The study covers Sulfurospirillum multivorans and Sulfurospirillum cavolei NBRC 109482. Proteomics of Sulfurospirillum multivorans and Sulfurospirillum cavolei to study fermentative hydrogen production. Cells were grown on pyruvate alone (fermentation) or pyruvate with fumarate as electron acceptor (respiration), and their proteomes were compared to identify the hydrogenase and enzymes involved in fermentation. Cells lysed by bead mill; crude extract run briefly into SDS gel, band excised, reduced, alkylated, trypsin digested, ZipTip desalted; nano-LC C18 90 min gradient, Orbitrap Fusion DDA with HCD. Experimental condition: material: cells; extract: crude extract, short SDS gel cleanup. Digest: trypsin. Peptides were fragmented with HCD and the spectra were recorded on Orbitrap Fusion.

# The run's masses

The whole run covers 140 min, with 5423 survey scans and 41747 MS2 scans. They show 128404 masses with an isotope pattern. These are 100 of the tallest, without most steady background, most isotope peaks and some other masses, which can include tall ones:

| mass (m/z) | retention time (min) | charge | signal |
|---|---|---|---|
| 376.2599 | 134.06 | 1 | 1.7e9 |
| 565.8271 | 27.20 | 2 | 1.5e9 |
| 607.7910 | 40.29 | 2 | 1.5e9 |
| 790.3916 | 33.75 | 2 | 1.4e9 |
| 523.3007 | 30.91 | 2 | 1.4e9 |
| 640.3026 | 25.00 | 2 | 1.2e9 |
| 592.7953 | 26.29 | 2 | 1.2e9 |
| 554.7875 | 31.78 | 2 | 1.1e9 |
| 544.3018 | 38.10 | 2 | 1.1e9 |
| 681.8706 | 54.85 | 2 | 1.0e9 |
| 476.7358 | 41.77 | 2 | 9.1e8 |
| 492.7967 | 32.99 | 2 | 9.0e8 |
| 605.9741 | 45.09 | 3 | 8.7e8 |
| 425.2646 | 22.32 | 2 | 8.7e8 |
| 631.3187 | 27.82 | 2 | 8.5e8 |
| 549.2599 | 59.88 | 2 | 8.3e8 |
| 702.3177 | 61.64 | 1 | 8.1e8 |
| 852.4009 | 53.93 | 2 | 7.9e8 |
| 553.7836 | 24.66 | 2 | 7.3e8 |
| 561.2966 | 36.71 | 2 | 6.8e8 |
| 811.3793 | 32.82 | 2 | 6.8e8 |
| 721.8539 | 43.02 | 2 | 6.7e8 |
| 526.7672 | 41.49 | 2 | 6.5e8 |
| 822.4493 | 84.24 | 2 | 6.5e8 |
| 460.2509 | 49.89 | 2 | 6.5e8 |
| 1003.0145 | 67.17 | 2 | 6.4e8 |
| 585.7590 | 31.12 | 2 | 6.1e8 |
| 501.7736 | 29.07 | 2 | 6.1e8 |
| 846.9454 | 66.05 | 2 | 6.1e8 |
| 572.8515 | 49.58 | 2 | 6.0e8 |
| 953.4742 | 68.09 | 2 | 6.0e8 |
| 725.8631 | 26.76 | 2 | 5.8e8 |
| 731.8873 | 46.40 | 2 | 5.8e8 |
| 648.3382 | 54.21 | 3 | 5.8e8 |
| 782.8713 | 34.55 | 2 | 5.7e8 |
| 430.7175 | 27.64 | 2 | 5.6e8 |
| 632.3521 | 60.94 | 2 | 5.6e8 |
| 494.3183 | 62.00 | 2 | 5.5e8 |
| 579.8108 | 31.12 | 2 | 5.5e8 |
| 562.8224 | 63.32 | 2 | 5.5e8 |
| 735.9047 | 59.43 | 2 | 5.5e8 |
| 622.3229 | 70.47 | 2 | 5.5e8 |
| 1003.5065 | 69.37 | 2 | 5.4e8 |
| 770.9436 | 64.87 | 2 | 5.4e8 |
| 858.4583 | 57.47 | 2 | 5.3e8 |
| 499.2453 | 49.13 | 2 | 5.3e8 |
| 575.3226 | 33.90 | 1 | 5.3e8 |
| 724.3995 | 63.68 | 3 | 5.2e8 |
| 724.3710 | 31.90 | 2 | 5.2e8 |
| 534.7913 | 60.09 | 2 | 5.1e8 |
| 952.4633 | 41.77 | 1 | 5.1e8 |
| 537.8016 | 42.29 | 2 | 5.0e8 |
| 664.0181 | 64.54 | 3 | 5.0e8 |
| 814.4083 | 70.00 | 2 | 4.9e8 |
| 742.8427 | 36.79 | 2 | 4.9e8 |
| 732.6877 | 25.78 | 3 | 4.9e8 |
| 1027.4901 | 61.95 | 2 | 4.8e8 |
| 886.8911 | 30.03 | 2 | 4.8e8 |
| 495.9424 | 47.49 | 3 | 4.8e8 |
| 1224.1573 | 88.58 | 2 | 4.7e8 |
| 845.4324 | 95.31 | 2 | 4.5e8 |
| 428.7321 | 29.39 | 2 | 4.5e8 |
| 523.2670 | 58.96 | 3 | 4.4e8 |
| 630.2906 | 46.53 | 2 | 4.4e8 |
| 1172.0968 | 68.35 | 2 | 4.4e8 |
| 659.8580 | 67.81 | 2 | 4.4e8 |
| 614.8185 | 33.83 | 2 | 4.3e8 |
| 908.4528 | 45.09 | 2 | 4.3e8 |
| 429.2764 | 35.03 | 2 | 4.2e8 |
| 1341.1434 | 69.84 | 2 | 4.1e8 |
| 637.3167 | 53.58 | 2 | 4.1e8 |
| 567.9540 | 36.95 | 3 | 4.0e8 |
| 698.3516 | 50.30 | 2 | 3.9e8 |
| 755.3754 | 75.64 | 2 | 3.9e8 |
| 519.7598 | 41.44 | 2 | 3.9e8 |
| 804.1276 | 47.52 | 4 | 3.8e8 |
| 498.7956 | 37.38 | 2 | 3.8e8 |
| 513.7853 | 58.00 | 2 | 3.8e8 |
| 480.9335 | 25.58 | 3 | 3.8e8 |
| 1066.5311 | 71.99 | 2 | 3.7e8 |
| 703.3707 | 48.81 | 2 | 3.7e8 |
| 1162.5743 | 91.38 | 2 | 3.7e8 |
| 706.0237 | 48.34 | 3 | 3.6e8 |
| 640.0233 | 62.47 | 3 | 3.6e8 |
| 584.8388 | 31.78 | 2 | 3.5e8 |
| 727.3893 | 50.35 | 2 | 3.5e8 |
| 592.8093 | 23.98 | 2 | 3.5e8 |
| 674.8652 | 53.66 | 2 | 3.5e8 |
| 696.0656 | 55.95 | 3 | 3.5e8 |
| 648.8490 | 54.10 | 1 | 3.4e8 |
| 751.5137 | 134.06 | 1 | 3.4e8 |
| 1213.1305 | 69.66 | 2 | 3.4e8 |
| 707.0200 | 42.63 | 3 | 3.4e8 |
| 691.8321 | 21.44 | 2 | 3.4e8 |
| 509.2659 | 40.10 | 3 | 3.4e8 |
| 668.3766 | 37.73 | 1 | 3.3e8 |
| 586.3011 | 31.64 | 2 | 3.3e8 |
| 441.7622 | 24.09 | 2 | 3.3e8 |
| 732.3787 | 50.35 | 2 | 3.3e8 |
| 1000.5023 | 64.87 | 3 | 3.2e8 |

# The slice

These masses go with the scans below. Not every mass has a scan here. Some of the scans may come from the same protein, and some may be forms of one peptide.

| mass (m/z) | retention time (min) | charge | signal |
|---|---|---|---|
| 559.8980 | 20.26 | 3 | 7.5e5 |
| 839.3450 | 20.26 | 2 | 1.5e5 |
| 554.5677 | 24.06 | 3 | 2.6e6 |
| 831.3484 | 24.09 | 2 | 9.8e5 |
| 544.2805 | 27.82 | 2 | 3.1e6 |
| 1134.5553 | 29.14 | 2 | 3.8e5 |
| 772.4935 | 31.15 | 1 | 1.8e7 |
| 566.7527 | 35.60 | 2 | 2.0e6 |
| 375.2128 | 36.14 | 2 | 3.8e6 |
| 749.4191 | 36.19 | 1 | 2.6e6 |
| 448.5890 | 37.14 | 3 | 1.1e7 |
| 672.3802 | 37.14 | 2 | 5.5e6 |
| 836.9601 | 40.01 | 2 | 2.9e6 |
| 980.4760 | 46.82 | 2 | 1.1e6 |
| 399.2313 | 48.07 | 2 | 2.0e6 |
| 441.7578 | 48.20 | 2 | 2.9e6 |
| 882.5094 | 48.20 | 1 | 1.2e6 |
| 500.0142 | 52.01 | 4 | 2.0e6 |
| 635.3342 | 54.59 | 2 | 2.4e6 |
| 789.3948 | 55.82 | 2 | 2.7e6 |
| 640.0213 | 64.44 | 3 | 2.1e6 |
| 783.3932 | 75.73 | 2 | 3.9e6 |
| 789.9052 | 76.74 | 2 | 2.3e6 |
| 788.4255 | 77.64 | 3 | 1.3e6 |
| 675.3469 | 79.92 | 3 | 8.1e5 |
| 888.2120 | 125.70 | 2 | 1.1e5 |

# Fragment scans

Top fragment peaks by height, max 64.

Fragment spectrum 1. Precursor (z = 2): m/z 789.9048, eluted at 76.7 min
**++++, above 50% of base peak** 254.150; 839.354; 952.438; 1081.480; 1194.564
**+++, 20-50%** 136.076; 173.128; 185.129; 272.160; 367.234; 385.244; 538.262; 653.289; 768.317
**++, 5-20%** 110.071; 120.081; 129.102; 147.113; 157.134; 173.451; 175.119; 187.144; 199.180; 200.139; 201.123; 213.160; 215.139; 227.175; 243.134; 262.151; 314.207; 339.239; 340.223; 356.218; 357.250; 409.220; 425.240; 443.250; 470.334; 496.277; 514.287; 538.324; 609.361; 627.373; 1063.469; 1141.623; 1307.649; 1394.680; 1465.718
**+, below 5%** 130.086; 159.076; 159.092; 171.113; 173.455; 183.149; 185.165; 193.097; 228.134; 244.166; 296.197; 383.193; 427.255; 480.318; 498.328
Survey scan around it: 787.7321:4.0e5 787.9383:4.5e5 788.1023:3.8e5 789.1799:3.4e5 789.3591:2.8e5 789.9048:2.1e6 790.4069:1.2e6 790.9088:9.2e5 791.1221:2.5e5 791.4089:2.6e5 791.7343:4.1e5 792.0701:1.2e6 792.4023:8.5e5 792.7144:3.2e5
Annotation: 120.081 [imm F], 157.134 [a2], 159.076 [internal AS], 173.128 [internal SI-CO], 175.119 [y1], 185.129 [b2], 199.180 [internal IL-CO], 201.123 [internal SI], 215.139 [internal LE-CO], 227.175 [internal IL], 243.134 [internal LE], 244.166 [a3], 254.150 [b3-H2O], 262.151 [y2], 272.160 [b3], 296.197 [internal SIL-H2O], 314.207 [internal SIL], 356.218 [internal ILE], 357.250 [a4], 367.234 [b4-H2O], 385.244 [b4], 409.220 [y3], 427.255 [internal LEIA], 443.250 [internal SILE], 470.334 [a5], 480.318 [b5-H2O], 498.328 [b5], 538.262 [y4], 609.361 [b6-H2O], 627.373 [b6], 653.289 [y5], 768.317 [y6], 839.354 [y7], 952.438 [y8], 1063.469 [y9-H2O], 1081.480 [y9], 1194.564 [y10], 1307.649 [y11], 1394.680 [y12], 1465.718 [y13]
Rank 1: IASILEIADDEFSR (0.99)
Source protein: RelA/SpoT (SMUL_3059, A0AA86DZE8)

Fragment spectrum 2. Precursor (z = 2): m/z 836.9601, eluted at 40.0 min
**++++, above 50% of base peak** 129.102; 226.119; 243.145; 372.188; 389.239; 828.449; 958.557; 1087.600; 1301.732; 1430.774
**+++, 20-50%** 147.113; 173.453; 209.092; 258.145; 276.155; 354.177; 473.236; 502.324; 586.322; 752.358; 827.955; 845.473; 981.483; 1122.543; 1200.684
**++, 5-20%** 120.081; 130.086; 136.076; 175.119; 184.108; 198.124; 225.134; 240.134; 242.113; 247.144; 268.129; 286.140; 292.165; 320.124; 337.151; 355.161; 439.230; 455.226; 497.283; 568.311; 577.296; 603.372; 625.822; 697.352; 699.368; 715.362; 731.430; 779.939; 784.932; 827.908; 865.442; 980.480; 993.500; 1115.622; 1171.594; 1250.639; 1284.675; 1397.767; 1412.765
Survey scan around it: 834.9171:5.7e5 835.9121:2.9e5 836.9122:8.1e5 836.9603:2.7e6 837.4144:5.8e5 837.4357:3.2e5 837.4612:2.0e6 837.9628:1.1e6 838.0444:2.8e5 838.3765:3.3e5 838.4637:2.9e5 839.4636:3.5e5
Annotation: 129.102 [y1-H2O], 130.086 [y1-NH3], 147.113 [y1], 225.134 [b2-H2O], 226.119 [b2-NH3], 243.145 [b2], 258.145 [y2-H2O], 276.155 [y2], 354.177 [b3-H2O], 355.161 [b3-NH3], 372.188 [b3], 389.239 [y3], 455.226 [b4-H2O], 473.236 [b4], 502.324 [y4], 568.311 [b5-H2O], 577.296 [b10-H2O²⁺], 586.322 [b5], 603.372 [y5], 697.352 [b6-H2O], 715.362 [b6], 731.430 [y6], 779.939 [y13²⁺], 827.955 [prec-H2O²⁺], 828.449 [b7], 845.473 [y7], 958.557 [y8], 1087.600 [y9], 1171.594 [b10], 1200.684 [y10], 1284.675 [b11], 1301.732 [y11], 1397.767 [b12], 1412.765 [y12-H2O], 1430.774 [y12]
Rank 1: NKETIELNQTIIEK (0.99)
Source protein: Uncharacterized protein (SMUL_0470, A0AA86AJC1)
Another precursor seems to contribute: ATSYKEQISFVEDR [z=2] - 175.119 [y1], 752.358 [y6], 865.442 [y7], 993.500 [y8], 1122.543 [y9], 1250.639 [y10]

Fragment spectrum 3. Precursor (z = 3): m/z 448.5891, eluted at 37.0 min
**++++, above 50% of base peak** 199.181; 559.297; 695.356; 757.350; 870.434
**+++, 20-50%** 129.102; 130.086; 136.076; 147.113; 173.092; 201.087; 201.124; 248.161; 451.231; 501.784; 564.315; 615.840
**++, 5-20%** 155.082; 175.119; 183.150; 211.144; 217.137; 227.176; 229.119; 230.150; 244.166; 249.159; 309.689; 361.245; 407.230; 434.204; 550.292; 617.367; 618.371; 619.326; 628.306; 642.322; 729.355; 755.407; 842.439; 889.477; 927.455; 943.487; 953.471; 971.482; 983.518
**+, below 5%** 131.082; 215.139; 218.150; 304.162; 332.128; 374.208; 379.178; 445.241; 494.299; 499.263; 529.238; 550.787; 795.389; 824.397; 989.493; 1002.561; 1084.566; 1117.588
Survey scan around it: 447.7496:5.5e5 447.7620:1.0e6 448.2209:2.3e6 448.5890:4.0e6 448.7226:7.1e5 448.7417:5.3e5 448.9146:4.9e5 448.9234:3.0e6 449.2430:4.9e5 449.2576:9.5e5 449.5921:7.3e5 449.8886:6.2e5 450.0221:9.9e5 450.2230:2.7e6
Annotation: 129.102 [y1-H2O], 130.086 [y1-NH3], 147.113 [y1], 199.181 [a2], 201.124 [internal ID-CO], 215.139 [internal IT], 227.176 [b2], 229.119 [internal ID], 230.150 [y2-H2O], 248.161 [y2], 361.245 [y3], 445.241 [y7²⁺], 499.263 [internal DLNR], 501.784 [y8²⁺], 529.238 [internal NREE], 550.292 [y9-H2O²⁺], 550.787 [y9-NH3²⁺], 559.297 [y9²⁺], 615.840 [y10²⁺], 619.326 [y5], 889.477 [y7], 983.518 [b8], 1002.561 [y8], 1117.588 [y9]
Rank 1: LIDLNREEITK (0.99)
Source protein: Uncharacterized protein (SMUL_0470, A0AA86AJC1)

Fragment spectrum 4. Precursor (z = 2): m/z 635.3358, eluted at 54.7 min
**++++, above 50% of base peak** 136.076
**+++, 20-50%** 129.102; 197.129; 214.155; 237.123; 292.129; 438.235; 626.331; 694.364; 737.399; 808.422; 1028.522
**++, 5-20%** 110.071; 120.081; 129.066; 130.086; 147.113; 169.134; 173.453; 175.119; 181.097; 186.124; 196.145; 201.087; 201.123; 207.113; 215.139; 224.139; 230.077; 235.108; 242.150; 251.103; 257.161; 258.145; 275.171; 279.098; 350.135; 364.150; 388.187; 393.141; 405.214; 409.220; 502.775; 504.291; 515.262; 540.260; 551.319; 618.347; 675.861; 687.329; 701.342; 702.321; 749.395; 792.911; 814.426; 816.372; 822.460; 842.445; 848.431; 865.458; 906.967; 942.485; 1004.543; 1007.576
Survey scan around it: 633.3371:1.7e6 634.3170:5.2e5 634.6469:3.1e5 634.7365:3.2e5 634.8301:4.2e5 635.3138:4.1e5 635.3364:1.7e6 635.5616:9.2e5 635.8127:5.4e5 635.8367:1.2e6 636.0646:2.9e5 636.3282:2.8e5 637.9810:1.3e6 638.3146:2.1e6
Annotation: 129.102 [y1-H2O], 130.086 [y1-NH3], 136.076 [imm Y], 147.113 [y1], 214.155 [a2], 224.139 [b2-H2O], 242.150 [b2], 257.161 [y2-H2O], 258.145 [y2-NH3], 275.171 [y2], 292.129 [internal YQ], 388.187 [b3-NH3], 405.214 [b3], 438.235 [y3], 515.262 [b4-H2O], 551.319 [y4], 626.331 [prec-H2O²⁺], 701.342 [b5-H2O], 702.321 [b5-NH3], 737.399 [y5], 814.426 [b6-H2O], 848.431 [y6-NH3], 865.458 [y6], 1028.522 [y7]
Rank 1: QIYQWLYQK (0.99)
Source protein: Probable dual-specificity RNA methyltransferase RlmN (rlmN, A0AA86AKY9)
Another precursor seems to contribute: YDNVYAEVSFDIDGKKPGHVER [z=4] - 175.119 [y1], 279.098 [b2], 393.141 [b3], 694.364 [y6], 822.460 [y7], 1007.576 [y9]

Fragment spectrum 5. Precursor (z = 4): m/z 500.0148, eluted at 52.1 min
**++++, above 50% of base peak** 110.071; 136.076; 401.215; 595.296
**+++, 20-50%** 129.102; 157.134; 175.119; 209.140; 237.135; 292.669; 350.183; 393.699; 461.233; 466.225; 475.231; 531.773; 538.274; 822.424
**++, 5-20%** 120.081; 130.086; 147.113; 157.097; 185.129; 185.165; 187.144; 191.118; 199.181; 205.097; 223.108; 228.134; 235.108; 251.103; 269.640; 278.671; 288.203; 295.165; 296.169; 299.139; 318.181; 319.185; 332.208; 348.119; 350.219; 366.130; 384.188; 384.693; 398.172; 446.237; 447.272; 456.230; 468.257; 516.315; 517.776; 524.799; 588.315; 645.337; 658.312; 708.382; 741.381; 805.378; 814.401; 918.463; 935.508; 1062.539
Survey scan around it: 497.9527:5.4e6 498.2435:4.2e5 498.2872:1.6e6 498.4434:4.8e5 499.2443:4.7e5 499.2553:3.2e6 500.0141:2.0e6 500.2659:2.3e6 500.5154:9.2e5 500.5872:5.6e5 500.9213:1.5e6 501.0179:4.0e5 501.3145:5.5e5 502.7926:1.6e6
Annotation: 110.071 [imm H], 136.076 [imm Y], 175.119 [y1], 209.140 [a2], 223.108 [internal SY-CO], 228.134 [internal IN], 237.135 [b2], 251.103 [internal SY], 269.640 [y4²⁺], 292.669 [b5²⁺], 332.208 [b3-H2O], 348.119 [internal DSY-H2O], 350.183 [b6²⁺], 350.219 [b3], 366.130 [internal DSY], 384.188 [y3-NH3], 384.693 [b7-H2O²⁺], 393.699 [b7²⁺], 401.215 [y3], 447.272 [b4], 466.225 [b8-H2O²⁺], 468.257 [y8²⁺], 475.231 [b8²⁺], 524.799 [y9²⁺], 531.773 [b9²⁺], 538.274 [y4], 588.315 [b10²⁺], 595.296 [y5], 645.337 [b11²⁺], 708.382 [y6], 822.424 [y7], 935.508 [y8], 1062.539 [b9]
Rank 1: HVLPHDSYLINLGHPER (0.99)
Source protein: Probable endonuclease 4 (nfo, A0AA86AL16)

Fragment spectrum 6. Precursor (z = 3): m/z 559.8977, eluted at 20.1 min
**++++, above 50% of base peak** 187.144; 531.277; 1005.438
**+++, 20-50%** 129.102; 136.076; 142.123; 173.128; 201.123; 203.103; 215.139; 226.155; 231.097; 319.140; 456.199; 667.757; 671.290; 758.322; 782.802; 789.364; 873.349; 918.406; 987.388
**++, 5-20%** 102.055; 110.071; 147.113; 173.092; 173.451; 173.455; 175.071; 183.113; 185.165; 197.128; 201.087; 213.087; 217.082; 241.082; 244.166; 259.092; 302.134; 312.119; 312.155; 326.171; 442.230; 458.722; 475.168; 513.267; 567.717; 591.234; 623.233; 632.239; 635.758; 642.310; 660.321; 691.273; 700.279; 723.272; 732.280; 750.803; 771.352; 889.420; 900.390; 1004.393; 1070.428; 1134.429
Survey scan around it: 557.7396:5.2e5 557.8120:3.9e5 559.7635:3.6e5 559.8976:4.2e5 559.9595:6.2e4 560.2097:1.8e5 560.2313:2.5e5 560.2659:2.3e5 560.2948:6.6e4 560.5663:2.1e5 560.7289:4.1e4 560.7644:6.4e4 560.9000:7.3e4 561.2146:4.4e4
Annotation: 102.055 [imm E], 110.071 [imm H], 136.076 [imm Y], 187.144 [a2], 197.128 [b2-H2O], 215.139 [b2], 302.134 [internal TEA], 319.140 [y2], 326.171 [b3-H2O], 456.199 [y3], 567.717 [y9²⁺], 623.233 [y10-H2O²⁺], 632.239 [y10²⁺], 635.758 [y11-CH4SO²⁺], 667.757 [y11²⁺], 671.290 [y5], 700.279 [y12-CH4SO²⁺], 723.272 [y12-H2O²⁺], 732.280 [y12²⁺], 750.803 [y13-CH4SO²⁺], 758.322 [y6], 782.802 [y13²⁺], 873.349 [y7], 987.388 [y8], 1070.428 [y9-CH4SO], 1134.429 [y9]
Rank 1: ITEAEM[+15.9949]NDSSQHHY (0.99)
Source protein: Cytochrome d ubiquinol oxidase subunit II (cydB, A0AA86AM49)

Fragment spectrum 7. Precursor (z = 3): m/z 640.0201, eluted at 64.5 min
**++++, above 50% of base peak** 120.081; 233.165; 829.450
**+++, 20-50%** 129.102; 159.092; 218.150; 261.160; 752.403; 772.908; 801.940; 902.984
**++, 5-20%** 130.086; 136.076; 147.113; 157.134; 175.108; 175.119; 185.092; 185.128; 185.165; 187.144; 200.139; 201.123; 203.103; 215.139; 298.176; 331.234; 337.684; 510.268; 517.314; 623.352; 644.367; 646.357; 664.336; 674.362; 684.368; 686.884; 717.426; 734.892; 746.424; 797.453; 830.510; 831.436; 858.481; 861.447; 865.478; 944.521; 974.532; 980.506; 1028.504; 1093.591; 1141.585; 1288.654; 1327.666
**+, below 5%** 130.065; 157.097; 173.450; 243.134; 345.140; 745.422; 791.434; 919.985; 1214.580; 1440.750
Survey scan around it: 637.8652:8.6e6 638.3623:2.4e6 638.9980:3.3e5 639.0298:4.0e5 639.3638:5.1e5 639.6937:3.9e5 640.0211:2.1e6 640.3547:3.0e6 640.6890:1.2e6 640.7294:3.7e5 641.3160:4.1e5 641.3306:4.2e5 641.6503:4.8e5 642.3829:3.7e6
Annotation: 120.081 [imm F], 129.102 [y1-H2O], 130.086 [y1-NH3], 147.113 [y1], 157.134 [internal IA-CO], 159.092 [imm W], 185.128 [internal IA], 200.139 [y2-H2O], 201.123 [y2-NH3], 215.139 [internal EI-CO], 218.150 [y2], 233.165 [a2], 243.134 [internal EI], 261.160 [b2], 331.234 [y3], 345.140 [internal SQE], 517.314 [y4], 646.357 [y5], 686.884 [y11²⁺], 772.908 [y13²⁺], 829.450 [y14²⁺], 831.436 [b7], 861.447 [y7], 902.984 [y15²⁺], 944.521 [b8], 974.532 [y8]
Rank 1: IFIGDREIISQEWIAK (0.99)
Source protein: Fumarylacetoacetate hydrolase family protein (SMUL_0112, A0AA86DY82)

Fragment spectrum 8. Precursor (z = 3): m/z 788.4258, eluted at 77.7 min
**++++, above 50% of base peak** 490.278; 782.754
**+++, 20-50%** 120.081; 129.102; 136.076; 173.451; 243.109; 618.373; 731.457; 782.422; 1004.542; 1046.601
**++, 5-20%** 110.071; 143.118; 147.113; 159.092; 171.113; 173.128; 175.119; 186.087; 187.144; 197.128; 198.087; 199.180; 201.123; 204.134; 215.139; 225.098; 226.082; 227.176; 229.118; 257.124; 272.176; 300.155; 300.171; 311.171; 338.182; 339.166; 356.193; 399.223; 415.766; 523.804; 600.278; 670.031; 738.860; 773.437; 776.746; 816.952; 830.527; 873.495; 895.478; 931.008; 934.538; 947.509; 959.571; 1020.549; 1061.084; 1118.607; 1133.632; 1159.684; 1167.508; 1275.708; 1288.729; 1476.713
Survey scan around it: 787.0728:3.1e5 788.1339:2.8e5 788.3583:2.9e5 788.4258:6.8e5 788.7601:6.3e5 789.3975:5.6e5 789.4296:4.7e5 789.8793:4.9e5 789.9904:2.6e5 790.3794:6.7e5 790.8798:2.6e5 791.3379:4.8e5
Annotation: 120.081 [imm F], 173.128 [internal LS-CO], 175.119 [y1], 201.123 [internal LS], 225.098 [b2-H2O], 226.082 [b2-NH3], 229.118 [internal DL], 243.109 [b2], 338.182 [b3-H2O], 339.166 [b3-NH3], 356.193 [b3], 415.766 [y7²⁺], 490.278 [y4], 523.804 [y9²⁺], 600.278 [b5-H2O], 618.373 [y5], 670.031 [y17³⁺], 731.457 [y6], 773.437 [y13²⁺], 782.422 [prec-H2O³⁺], 782.754 [prec-NH3³⁺], 816.952 [y14²⁺], 830.527 [y7], 873.495 [y15²⁺], 931.008 [y16²⁺], 959.571 [y8], 1004.542 [y17²⁺], 1046.601 [y9], 1061.084 [y18²⁺], 1159.684 [y10], 1288.729 [y11]
Rank 1: QNIFDLSKEELSEVIKPAFR (0.99)
Source protein: Probable dual-specificity RNA methyltransferase RlmN (rlmN, A0AA86AKY9)

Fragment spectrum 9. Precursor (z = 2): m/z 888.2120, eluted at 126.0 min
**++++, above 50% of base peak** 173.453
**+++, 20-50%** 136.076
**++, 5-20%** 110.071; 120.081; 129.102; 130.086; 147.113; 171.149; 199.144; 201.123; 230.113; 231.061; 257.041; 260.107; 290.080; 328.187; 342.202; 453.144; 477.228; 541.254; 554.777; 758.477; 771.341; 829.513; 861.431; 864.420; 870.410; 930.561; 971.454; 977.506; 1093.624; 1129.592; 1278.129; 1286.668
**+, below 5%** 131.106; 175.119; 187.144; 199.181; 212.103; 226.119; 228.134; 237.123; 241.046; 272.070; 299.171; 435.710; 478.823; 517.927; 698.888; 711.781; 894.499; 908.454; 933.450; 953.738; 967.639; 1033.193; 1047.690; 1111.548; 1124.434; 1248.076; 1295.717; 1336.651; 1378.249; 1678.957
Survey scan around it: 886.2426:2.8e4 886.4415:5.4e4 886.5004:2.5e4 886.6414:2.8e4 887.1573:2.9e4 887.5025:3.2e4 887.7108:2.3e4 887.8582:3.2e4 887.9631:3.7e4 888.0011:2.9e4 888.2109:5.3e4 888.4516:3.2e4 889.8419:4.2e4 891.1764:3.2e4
Annotation: nothing assigned
Rank 1: no peptide assigned
A peptide near this m/z would explain some peaks: VVEMQSEGGAAGTVHGSLQAGALTTTYTASQGLLLK [z=4] - 147.113 [y1], 199.144 [b2], 328.187 [b3], 758.477 [y7], 829.513 [y8], 930.561 [y9], 1093.624 [y10], 1295.717 [y12]

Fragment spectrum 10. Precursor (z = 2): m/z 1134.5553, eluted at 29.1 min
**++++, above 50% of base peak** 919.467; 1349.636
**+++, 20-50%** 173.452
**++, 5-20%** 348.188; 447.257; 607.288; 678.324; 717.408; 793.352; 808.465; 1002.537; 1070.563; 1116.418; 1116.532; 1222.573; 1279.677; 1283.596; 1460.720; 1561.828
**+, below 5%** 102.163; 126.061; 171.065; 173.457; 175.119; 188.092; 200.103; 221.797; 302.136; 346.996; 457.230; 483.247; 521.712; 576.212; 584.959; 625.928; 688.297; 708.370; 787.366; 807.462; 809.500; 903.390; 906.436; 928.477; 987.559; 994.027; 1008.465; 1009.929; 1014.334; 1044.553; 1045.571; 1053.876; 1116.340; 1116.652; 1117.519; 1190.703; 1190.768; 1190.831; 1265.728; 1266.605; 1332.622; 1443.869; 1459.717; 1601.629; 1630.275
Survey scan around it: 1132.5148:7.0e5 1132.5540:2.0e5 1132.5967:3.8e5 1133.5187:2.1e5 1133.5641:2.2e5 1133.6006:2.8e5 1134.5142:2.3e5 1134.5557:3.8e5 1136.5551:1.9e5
Annotation: nothing assigned
Rank 1: unknown

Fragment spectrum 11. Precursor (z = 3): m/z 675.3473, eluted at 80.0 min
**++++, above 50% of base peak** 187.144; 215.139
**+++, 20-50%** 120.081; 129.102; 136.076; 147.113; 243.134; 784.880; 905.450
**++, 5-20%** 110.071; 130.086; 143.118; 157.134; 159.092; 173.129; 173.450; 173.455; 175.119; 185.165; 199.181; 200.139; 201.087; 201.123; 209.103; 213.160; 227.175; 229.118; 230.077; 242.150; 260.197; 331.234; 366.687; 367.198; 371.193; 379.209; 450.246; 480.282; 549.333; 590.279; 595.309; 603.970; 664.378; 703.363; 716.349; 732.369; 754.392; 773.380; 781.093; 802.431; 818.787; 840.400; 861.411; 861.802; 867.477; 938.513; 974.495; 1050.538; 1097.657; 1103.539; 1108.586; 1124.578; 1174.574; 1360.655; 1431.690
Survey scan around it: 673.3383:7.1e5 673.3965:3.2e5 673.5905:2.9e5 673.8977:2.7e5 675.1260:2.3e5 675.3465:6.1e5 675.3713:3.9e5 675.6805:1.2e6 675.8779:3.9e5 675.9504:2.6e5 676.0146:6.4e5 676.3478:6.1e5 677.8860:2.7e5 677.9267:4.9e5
Annotation: 110.071 [imm H], 129.102 [y1-H2O], 130.086 [y1-NH3], 136.076 [imm Y], 147.113 [y1], 159.092 [imm W], 187.144 [a2], 199.181 [internal IL-CO], 201.087 [internal AE], 201.123 [internal DI-CO], 209.103 [internal HA], 215.139 [b2], 227.175 [internal IL], 229.118 [internal DI], 242.150 [internal LQ], 243.134 [internal EI], 366.687 [y6²⁺], 367.198 [y3], 379.209 [internal LQH], 450.246 [internal LQHA], 480.282 [y4], 595.309 [y5], 603.970 [y15³⁺], 664.378 [b6], 716.349 [y12²⁺], 732.369 [y6], 784.880 [y13²⁺], 840.400 [y14-NH3²⁺], 861.411 [y7], 905.450 [y15²⁺], 974.495 [y8], 1050.538 [b9], 1103.539 [y9], 1174.574 [y10], 1360.655 [y11], 1431.690 [y12]
Rank 1: TILQHAWAEIEHDIGYK (0.99)
Source protein: RelA/SpoT (SMUL_3059, A0AA86DZE8)

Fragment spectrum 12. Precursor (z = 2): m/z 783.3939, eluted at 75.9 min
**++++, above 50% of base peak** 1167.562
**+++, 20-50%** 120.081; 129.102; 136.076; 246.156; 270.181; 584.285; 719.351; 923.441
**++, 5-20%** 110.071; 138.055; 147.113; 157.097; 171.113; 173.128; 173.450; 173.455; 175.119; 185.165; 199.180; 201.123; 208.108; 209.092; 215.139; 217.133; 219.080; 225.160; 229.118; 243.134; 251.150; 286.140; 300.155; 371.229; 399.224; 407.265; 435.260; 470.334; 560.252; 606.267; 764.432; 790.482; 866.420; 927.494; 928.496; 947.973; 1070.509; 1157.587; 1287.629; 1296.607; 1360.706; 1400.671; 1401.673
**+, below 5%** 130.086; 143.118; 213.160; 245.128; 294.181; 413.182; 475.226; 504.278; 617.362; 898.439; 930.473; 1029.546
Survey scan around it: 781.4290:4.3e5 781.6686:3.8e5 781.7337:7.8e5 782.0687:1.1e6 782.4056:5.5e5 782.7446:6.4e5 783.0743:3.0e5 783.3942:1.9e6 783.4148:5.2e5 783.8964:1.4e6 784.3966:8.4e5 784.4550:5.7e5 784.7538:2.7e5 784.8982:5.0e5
Annotation: 120.081 [imm F], 129.102 [internal GV-CO], 143.118 [a2], 157.097 [internal GV], 171.113 [b2], 175.119 [y1], 201.123 [internal VE-CO], 217.133 [internal PF-CO], 229.118 [internal VE], 245.128 [internal PF], 246.156 [y2], 270.181 [b3], 286.140 [internal GVE], 371.229 [a4], 399.224 [b4], 475.226 [y4], 584.285 [y10²⁺], 606.267 [y5], 719.351 [y6], 866.420 [y7], 923.441 [y8], 1070.509 [y9], 1167.562 [y10], 1296.607 [y11]
Rank 1: LGVEPFGFIMNDAR (0.99)
Source protein: Probable endonuclease 4 (nfo, A0AA86AL16)

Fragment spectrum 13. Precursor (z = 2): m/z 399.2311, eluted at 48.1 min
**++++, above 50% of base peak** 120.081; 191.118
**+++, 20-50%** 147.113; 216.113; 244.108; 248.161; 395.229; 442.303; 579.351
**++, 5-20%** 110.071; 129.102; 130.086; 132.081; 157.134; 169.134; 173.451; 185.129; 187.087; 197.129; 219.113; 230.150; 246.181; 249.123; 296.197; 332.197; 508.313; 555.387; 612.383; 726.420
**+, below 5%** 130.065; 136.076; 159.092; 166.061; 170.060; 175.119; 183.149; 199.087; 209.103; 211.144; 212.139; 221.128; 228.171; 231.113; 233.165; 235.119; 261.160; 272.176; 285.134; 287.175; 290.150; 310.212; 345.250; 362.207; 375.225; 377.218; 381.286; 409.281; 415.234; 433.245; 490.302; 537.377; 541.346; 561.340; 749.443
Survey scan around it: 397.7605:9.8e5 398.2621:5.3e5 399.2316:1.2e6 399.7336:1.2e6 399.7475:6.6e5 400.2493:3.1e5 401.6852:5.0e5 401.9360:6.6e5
Annotation: 120.081 [imm F], 129.102 [y1-H2O], 130.086 [y1-NH3], 147.113 [y1], 157.134 [internal AL-CO], 185.129 [internal AL], 191.118 [a2], 219.113 [b2], 221.128 [internal FT-CO], 230.150 [y2-H2O], 231.113 [internal FT-H2O], 233.165 [internal LF-CO], 248.161 [y2], 249.123 [internal FT], 261.160 [internal LF], 290.150 [b3], 332.197 [internal FAL], 362.207 [internal LFT], 377.218 [y3-H2O], 395.229 [y3], 433.245 [internal ALFT], 490.302 [y4-H2O], 508.313 [y4], 561.340 [y5-H2O], 579.351 [y5], 726.420 [y6]
Rank 1: AFALFTK (0.99)
Source protein: Probable endonuclease 4 (nfo, A0AA86AL16)

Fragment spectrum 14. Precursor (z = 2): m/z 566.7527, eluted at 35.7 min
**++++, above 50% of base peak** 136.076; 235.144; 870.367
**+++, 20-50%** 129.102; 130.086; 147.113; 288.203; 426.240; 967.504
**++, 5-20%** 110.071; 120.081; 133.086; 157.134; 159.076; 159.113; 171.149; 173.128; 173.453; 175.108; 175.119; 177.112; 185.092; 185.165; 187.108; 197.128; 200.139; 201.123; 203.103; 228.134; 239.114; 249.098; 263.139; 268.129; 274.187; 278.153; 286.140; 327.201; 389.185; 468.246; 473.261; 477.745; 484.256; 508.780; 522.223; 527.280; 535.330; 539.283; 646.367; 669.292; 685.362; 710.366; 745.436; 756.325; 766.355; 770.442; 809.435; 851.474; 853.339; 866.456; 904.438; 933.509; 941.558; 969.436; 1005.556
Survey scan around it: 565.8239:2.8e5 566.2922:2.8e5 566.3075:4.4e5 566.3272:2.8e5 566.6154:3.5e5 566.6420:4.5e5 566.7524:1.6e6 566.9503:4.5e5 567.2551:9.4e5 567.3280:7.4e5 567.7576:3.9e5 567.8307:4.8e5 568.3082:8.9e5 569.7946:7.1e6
Annotation: 120.081 [imm F], 129.102 [y1-H2O], 130.086 [y1-NH3], 136.076 [imm Y], 147.113 [y1], 235.144 [a2], 263.139 [b2], 278.153 [y2], 389.185 [y3-H2O], 522.223 [y4], 669.292 [y5], 756.325 [y6], 853.339 [y7-NH3], 870.367 [y7], 969.436 [y8]
Rank 1: YVNSFDEMK (0.99)
Source protein: Probable dual-specificity RNA methyltransferase RlmN (rlmN, A0AA86AKY9)

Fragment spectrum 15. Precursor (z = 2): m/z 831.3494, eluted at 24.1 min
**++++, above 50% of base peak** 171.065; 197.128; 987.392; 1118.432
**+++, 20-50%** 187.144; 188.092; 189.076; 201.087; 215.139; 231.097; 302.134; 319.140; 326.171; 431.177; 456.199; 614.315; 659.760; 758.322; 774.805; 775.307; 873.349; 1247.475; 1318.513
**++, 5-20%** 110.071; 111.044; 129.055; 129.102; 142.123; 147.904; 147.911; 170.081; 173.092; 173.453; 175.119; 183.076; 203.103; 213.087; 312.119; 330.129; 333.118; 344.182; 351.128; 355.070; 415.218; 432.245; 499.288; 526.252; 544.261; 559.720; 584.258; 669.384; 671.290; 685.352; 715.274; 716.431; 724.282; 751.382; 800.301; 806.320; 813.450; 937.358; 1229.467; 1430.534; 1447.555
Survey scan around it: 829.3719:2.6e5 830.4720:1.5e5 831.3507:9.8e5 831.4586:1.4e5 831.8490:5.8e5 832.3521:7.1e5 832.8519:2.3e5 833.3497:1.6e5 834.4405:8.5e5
Relative to scan 6, the neutral mass is about 15.99 Da lighter. The peaks in common include scan 6's b2, y2, y3, y5, y6, y7 and y8. Shifted by that mass, divided by the ion's charge: that scan's y9 to 1118.432, y9²⁺ to 559.720, y11²⁺ to 659.760, y12²⁺ to 724.282, y13²⁺ to 774.805.
Annotation: 110.071 [imm H], 173.092 [internal EA-CO], 183.076 [internal EA-H2O], 187.144 [a2], 197.128 [b2-H2O], 201.087 [internal EA], 203.103 [internal TE-CO], 213.087 [internal TE-H2O], 215.139 [b2], 231.097 [internal TE], 302.134 [internal TEA], 312.119 [internal EAE-H2O], 319.140 [y2], 326.171 [b3-H2O], 330.129 [internal EAE], 344.182 [b3], 415.218 [b4], 431.177 [internal TEAE], 456.199 [y3], 526.252 [b5-H2O], 544.261 [b5], 559.720 [y9²⁺], 584.258 [y4], 659.760 [y11²⁺], 671.290 [y5], 715.274 [y12-H2O²⁺], 724.282 [y12²⁺], 758.322 [y6], 774.805 [y13²⁺], 775.307 [y13²⁺ iso1], 873.349 [y7], 987.392 [y8], 1118.432 [y9], 1229.467 [y10-H2O], 1247.475 [y10], 1318.513 [y11], 1430.534 [y12-NH3], 1447.555 [y12]
Rank 1: ITEAEMNDSSQHHY (0.99)
Source protein: Cytochrome d ubiquinol oxidase subunit II (cydB, A0AA86AM49)

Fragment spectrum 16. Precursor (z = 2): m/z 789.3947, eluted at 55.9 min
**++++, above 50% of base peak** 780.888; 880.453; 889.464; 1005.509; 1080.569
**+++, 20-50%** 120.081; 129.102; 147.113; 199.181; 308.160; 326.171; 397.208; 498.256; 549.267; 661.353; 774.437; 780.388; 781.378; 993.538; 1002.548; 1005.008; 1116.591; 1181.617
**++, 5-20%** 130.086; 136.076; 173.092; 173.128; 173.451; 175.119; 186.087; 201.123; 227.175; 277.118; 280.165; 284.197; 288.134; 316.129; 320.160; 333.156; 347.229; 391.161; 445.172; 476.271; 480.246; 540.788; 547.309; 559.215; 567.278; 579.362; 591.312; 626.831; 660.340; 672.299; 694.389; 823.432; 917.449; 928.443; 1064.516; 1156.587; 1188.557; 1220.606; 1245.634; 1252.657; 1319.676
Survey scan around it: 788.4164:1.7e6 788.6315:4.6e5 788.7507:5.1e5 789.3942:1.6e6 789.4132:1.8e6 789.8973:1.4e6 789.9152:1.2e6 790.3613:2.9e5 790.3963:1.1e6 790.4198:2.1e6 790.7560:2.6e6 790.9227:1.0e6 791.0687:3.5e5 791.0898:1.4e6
Annotation: 120.081 [imm F], 129.102 [y1-H2O], 130.086 [y1-NH3], 147.113 [y1], 186.087 [b2], 316.129 [b3-NH3], 333.156 [b3], 347.229 [y3], 391.161 [internal FEN], 445.172 [b4-NH3], 476.271 [y4], 547.309 [y5], 559.215 [b5-NH3], 661.353 [y6], 672.299 [b6-NH3], 774.437 [y7], 780.388 [prec-H2O²⁺], 780.888 [prec-NH3²⁺], 889.464 [y8], 1002.548 [y9], 1116.591 [y10], 1245.634 [y11]
Rank 1: QGFENIDINAESLK (0.99)
Source protein: RelA/SpoT (SMUL_3059, A0AA86DZE8)
Another precursor seems to contribute: TAFAPYPEGFSYTK [z=2] - 173.092 [b2], 320.160 [b3], 498.256 [y4], 928.443 [y8], 1188.557 [y10]

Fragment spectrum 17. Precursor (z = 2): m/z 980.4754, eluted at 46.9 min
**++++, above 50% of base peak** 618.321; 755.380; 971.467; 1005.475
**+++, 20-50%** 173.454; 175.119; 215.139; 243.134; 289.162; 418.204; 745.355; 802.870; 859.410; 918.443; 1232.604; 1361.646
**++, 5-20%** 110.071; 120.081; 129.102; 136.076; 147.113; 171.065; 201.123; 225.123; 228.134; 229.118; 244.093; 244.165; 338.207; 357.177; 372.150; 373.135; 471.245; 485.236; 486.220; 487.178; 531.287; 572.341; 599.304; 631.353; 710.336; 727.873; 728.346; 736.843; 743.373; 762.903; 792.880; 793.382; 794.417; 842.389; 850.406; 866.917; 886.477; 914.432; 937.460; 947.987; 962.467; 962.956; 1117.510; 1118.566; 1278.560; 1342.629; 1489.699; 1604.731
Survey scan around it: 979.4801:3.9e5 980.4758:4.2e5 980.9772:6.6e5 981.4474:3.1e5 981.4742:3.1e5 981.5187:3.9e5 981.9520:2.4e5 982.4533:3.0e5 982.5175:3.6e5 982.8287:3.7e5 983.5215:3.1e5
Annotation: 110.071 [imm H], 136.076 [imm Y], 175.119 [y1], 201.123 [internal IS], 215.139 [a2], 225.123 [b2-H2O], 228.134 [internal NI], 229.118 [internal LD], 243.134 [b2], 244.093 [internal DQ], 289.162 [y2], 338.207 [b3-H2O], 357.177 [internal LDQ], 372.150 [internal QEN], 373.135 [internal DQE], 418.204 [y3], 471.245 [b4], 485.236 [internal QENI], 486.220 [internal LDQE], 487.178 [internal DQEN], 531.287 [y4], 599.304 [b5], 618.321 [y5], 710.336 [b6-H2O], 728.346 [b6], 736.843 [y12-NH3²⁺], 745.355 [y12²⁺], 755.380 [y6], 802.870 [y13²⁺], 842.389 [b7], 850.406 [y14-H2O²⁺], 859.410 [y14²⁺], 918.443 [y7], 937.460 [b8-H2O], 971.467 [prec-H2O²⁺], 1005.475 [y8], 1118.566 [y9], 1232.604 [y10], 1342.629 [b11], 1361.646 [y11], 1489.699 [y12], 1604.731 [y13]
Rank 1: ELLDQENISYHSIENR (0.99)
Source protein: RelA/SpoT (SMUL_3059, A0AA86DZE8)

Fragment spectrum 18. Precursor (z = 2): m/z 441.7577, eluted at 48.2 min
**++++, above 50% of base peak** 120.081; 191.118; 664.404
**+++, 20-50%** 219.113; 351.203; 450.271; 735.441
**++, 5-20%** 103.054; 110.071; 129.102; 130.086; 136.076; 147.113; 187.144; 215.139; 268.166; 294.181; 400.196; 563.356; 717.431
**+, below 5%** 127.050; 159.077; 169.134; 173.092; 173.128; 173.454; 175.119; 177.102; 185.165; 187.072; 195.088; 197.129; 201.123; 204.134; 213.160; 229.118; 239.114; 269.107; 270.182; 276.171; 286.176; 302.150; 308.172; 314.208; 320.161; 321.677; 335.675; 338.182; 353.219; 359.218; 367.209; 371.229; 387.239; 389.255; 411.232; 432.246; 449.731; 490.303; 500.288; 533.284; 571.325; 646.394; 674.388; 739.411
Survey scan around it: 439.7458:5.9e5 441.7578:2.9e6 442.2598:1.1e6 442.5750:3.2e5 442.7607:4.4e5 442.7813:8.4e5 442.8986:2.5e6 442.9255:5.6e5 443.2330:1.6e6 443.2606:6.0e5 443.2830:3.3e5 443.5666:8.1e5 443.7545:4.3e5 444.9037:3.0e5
Annotation: 120.081 [imm F], 129.102 [y1-H2O], 130.086 [y1-NH3], 147.113 [y1], 173.092 [internal AT], 185.165 [internal IV-CO], 187.144 [internal TI-CO], 191.118 [a2], 197.129 [internal TI-H2O], 213.160 [internal IV], 215.139 [internal TI], 219.113 [b2], 268.166 [internal ATI-H2O], 270.182 [internal IVG], 276.171 [y2-H2O], 286.176 [internal ATI], 294.181 [y2], 302.150 [b3-H2O], 314.208 [internal TIV], 320.161 [b3], 351.203 [y3], 359.218 [y7-H2O²⁺], 371.229 [internal TIVG], 450.271 [y4], 563.356 [y5], 571.325 [b6-H2O], 646.394 [y6-H2O], 664.404 [y6], 717.431 [y7-H2O], 735.441 [y7]
Rank 1: FATIVGFK (0.99)
Source protein: Probable endonuclease 4 (nfo, A0AA86AL16)

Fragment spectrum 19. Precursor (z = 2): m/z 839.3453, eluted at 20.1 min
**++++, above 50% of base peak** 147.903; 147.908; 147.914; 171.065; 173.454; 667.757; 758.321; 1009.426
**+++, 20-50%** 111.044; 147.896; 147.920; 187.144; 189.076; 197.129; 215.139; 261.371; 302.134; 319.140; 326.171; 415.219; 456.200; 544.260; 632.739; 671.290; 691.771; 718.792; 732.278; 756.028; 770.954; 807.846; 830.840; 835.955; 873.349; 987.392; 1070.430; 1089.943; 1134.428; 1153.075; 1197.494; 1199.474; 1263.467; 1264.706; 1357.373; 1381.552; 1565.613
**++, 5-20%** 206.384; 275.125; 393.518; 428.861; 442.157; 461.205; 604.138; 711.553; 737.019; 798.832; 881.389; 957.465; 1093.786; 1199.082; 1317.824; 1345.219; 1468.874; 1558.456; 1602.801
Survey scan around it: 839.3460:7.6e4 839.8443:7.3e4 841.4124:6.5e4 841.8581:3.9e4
The same neutral mass as scan 6, in a different charge state and at about the same time. Shared peaks include that scan's y3, y5, y6, y7, y8, y9, y11²⁺ and y12²⁺.
Annotation: 187.144 [a2], 197.129 [b2-H2O], 215.139 [b2], 302.134 [internal TEA], 319.140 [y2], 326.171 [b3-H2O], 415.219 [b4], 456.200 [y3], 544.260 [b5], 667.757 [y11²⁺], 671.290 [y5], 732.278 [y12²⁺], 758.321 [y6], 873.349 [y7], 987.392 [y8], 1070.430 [y9-CH4SO], 1134.428 [y9], 1199.474 [y10-CH4SO], 1263.467 [y10]
Rank 1: ITEAEM[+15.9949]NDSSQHHY (0.99)
Source protein: Cytochrome d ubiquinol oxidase subunit II (cydB, A0AA86AM49)

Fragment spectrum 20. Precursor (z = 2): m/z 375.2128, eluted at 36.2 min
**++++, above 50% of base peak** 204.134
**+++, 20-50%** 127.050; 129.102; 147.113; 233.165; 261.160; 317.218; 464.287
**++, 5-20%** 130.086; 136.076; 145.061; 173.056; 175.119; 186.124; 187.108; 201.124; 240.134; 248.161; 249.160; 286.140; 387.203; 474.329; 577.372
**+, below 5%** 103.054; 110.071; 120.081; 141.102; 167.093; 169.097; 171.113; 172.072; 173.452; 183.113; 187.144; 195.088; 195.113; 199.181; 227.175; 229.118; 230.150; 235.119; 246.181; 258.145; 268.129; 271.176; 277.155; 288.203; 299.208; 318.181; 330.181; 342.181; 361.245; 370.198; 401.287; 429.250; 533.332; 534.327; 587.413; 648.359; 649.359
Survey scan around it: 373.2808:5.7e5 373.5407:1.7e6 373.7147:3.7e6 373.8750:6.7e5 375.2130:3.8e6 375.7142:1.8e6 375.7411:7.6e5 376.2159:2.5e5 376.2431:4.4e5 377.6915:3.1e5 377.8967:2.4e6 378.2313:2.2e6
Annotation: 120.081 [imm F], 129.102 [y1-H2O], 130.086 [y1-NH3], 145.061 [a2], 147.113 [y1], 171.113 [internal IG], 173.056 [b2], 186.124 [y2-H2O], 187.108 [y2-NH3], 201.124 [internal DL-CO], 204.134 [y2], 229.118 [internal DL], 233.165 [internal LF-CO], 258.145 [a3], 261.160 [internal LF], 268.129 [b3-H2O], 286.140 [b3], 299.208 [y3-H2O], 317.218 [y3], 318.181 [internal FIG], 464.287 [y4], 577.372 [y5]
Rank 1: GDLFIGK (0.99)
Source protein: Fumarylacetoacetate hydrolase family protein (SMUL_0112, A0AA86DY82)

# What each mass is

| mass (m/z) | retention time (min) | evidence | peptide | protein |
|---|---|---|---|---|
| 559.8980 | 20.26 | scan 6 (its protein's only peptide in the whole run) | ITEAEM[+15.9949]NDSSQHHY | cydB (rests on one peptide) |
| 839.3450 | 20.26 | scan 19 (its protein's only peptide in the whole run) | ITEAEM[+15.9949]NDSSQHHY | cydB (rests on one peptide) |
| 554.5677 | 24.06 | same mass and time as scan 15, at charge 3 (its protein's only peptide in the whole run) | ITEAEMNDSSQHHY | cydB (rests on one peptide) |
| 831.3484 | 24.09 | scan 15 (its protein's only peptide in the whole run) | ITEAEMNDSSQHHY | cydB (rests on one peptide) |
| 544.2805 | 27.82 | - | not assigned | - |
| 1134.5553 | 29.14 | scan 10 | not assigned | - |
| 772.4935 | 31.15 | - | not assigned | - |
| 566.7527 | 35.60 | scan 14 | YVNSFDEMK | rlmN |
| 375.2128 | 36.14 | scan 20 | GDLFIGK | Fumarylacetoacetate hydrolase family protein (A0AA86DY82) |
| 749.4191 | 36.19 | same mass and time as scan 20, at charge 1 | GDLFIGK | Fumarylacetoacetate hydrolase family protein (A0AA86DY82) |
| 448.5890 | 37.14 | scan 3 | LIDLNREEITK | Uncharacterized protein (A0AA86AJC1) |
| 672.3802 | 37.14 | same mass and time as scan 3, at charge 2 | LIDLNREEITK | Uncharacterized protein (A0AA86AJC1) |
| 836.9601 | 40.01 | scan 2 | NKETIELNQTIIEK | Uncharacterized protein (A0AA86AJC1) |
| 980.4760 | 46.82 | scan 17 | ELLDQENISYHSIENR | RelA/SpoT (A0AA86DZE8) |
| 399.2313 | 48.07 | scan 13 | AFALFTK | nfo |
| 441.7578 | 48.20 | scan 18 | FATIVGFK | nfo |
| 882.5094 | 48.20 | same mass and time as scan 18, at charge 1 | FATIVGFK | nfo |
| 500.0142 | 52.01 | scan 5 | HVLPHDSYLINLGHPER | nfo |
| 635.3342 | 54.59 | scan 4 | QIYQWLYQK | rlmN |
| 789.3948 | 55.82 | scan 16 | QGFENIDINAESLK | RelA/SpoT (A0AA86DZE8) |
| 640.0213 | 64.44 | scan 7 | IFIGDREIISQEWIAK | Fumarylacetoacetate hydrolase family protein (A0AA86DY82) |
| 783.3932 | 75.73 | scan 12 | LGVEPFGFIMNDAR | nfo |
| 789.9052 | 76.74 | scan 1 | IASILEIADDEFSR | RelA/SpoT (A0AA86DZE8) |
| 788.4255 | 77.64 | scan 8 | QNIFDLSKEELSEVIKPAFR | rlmN |
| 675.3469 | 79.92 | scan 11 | TILQHAWAEIEHDIGYK | RelA/SpoT (A0AA86DZE8) |
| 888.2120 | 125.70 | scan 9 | not assigned | - |

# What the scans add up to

- Scans 1, 11, 16 and 17: 4 peptides of RelA/SpoT (SMUL_3059, A0AA86DZE8). These scans cover residues 32-47, 151-167, 183-196 and 211-224 of its 367 residues.
- Scans 2 and 3: 2 peptides of Uncharacterized protein (SMUL_0470, A0AA86AJC1). These scans cover residues 33-43 and 58-71 of its 73 residues.
- Scans 4, 8 and 14: 3 peptides of Probable dual-specificity RNA methyltransferase RlmN (rlmN, A0AA86AKY9). These scans cover residues 4-23 and 26-43 of its 358 residues.
- Scans 5, 12, 13 and 18: 4 peptides of Probable endonuclease 4 (nfo, A0AA86AL16). These scans cover residues 28-34, 65-81, 203-210 and 239-252 of its 280 residues.
- Scans 7 and 20: 2 peptides of Fumarylacetoacetate hydrolase family protein (SMUL_0112, A0AA86DY82). These scans cover residues 182-204 of its 204 residues.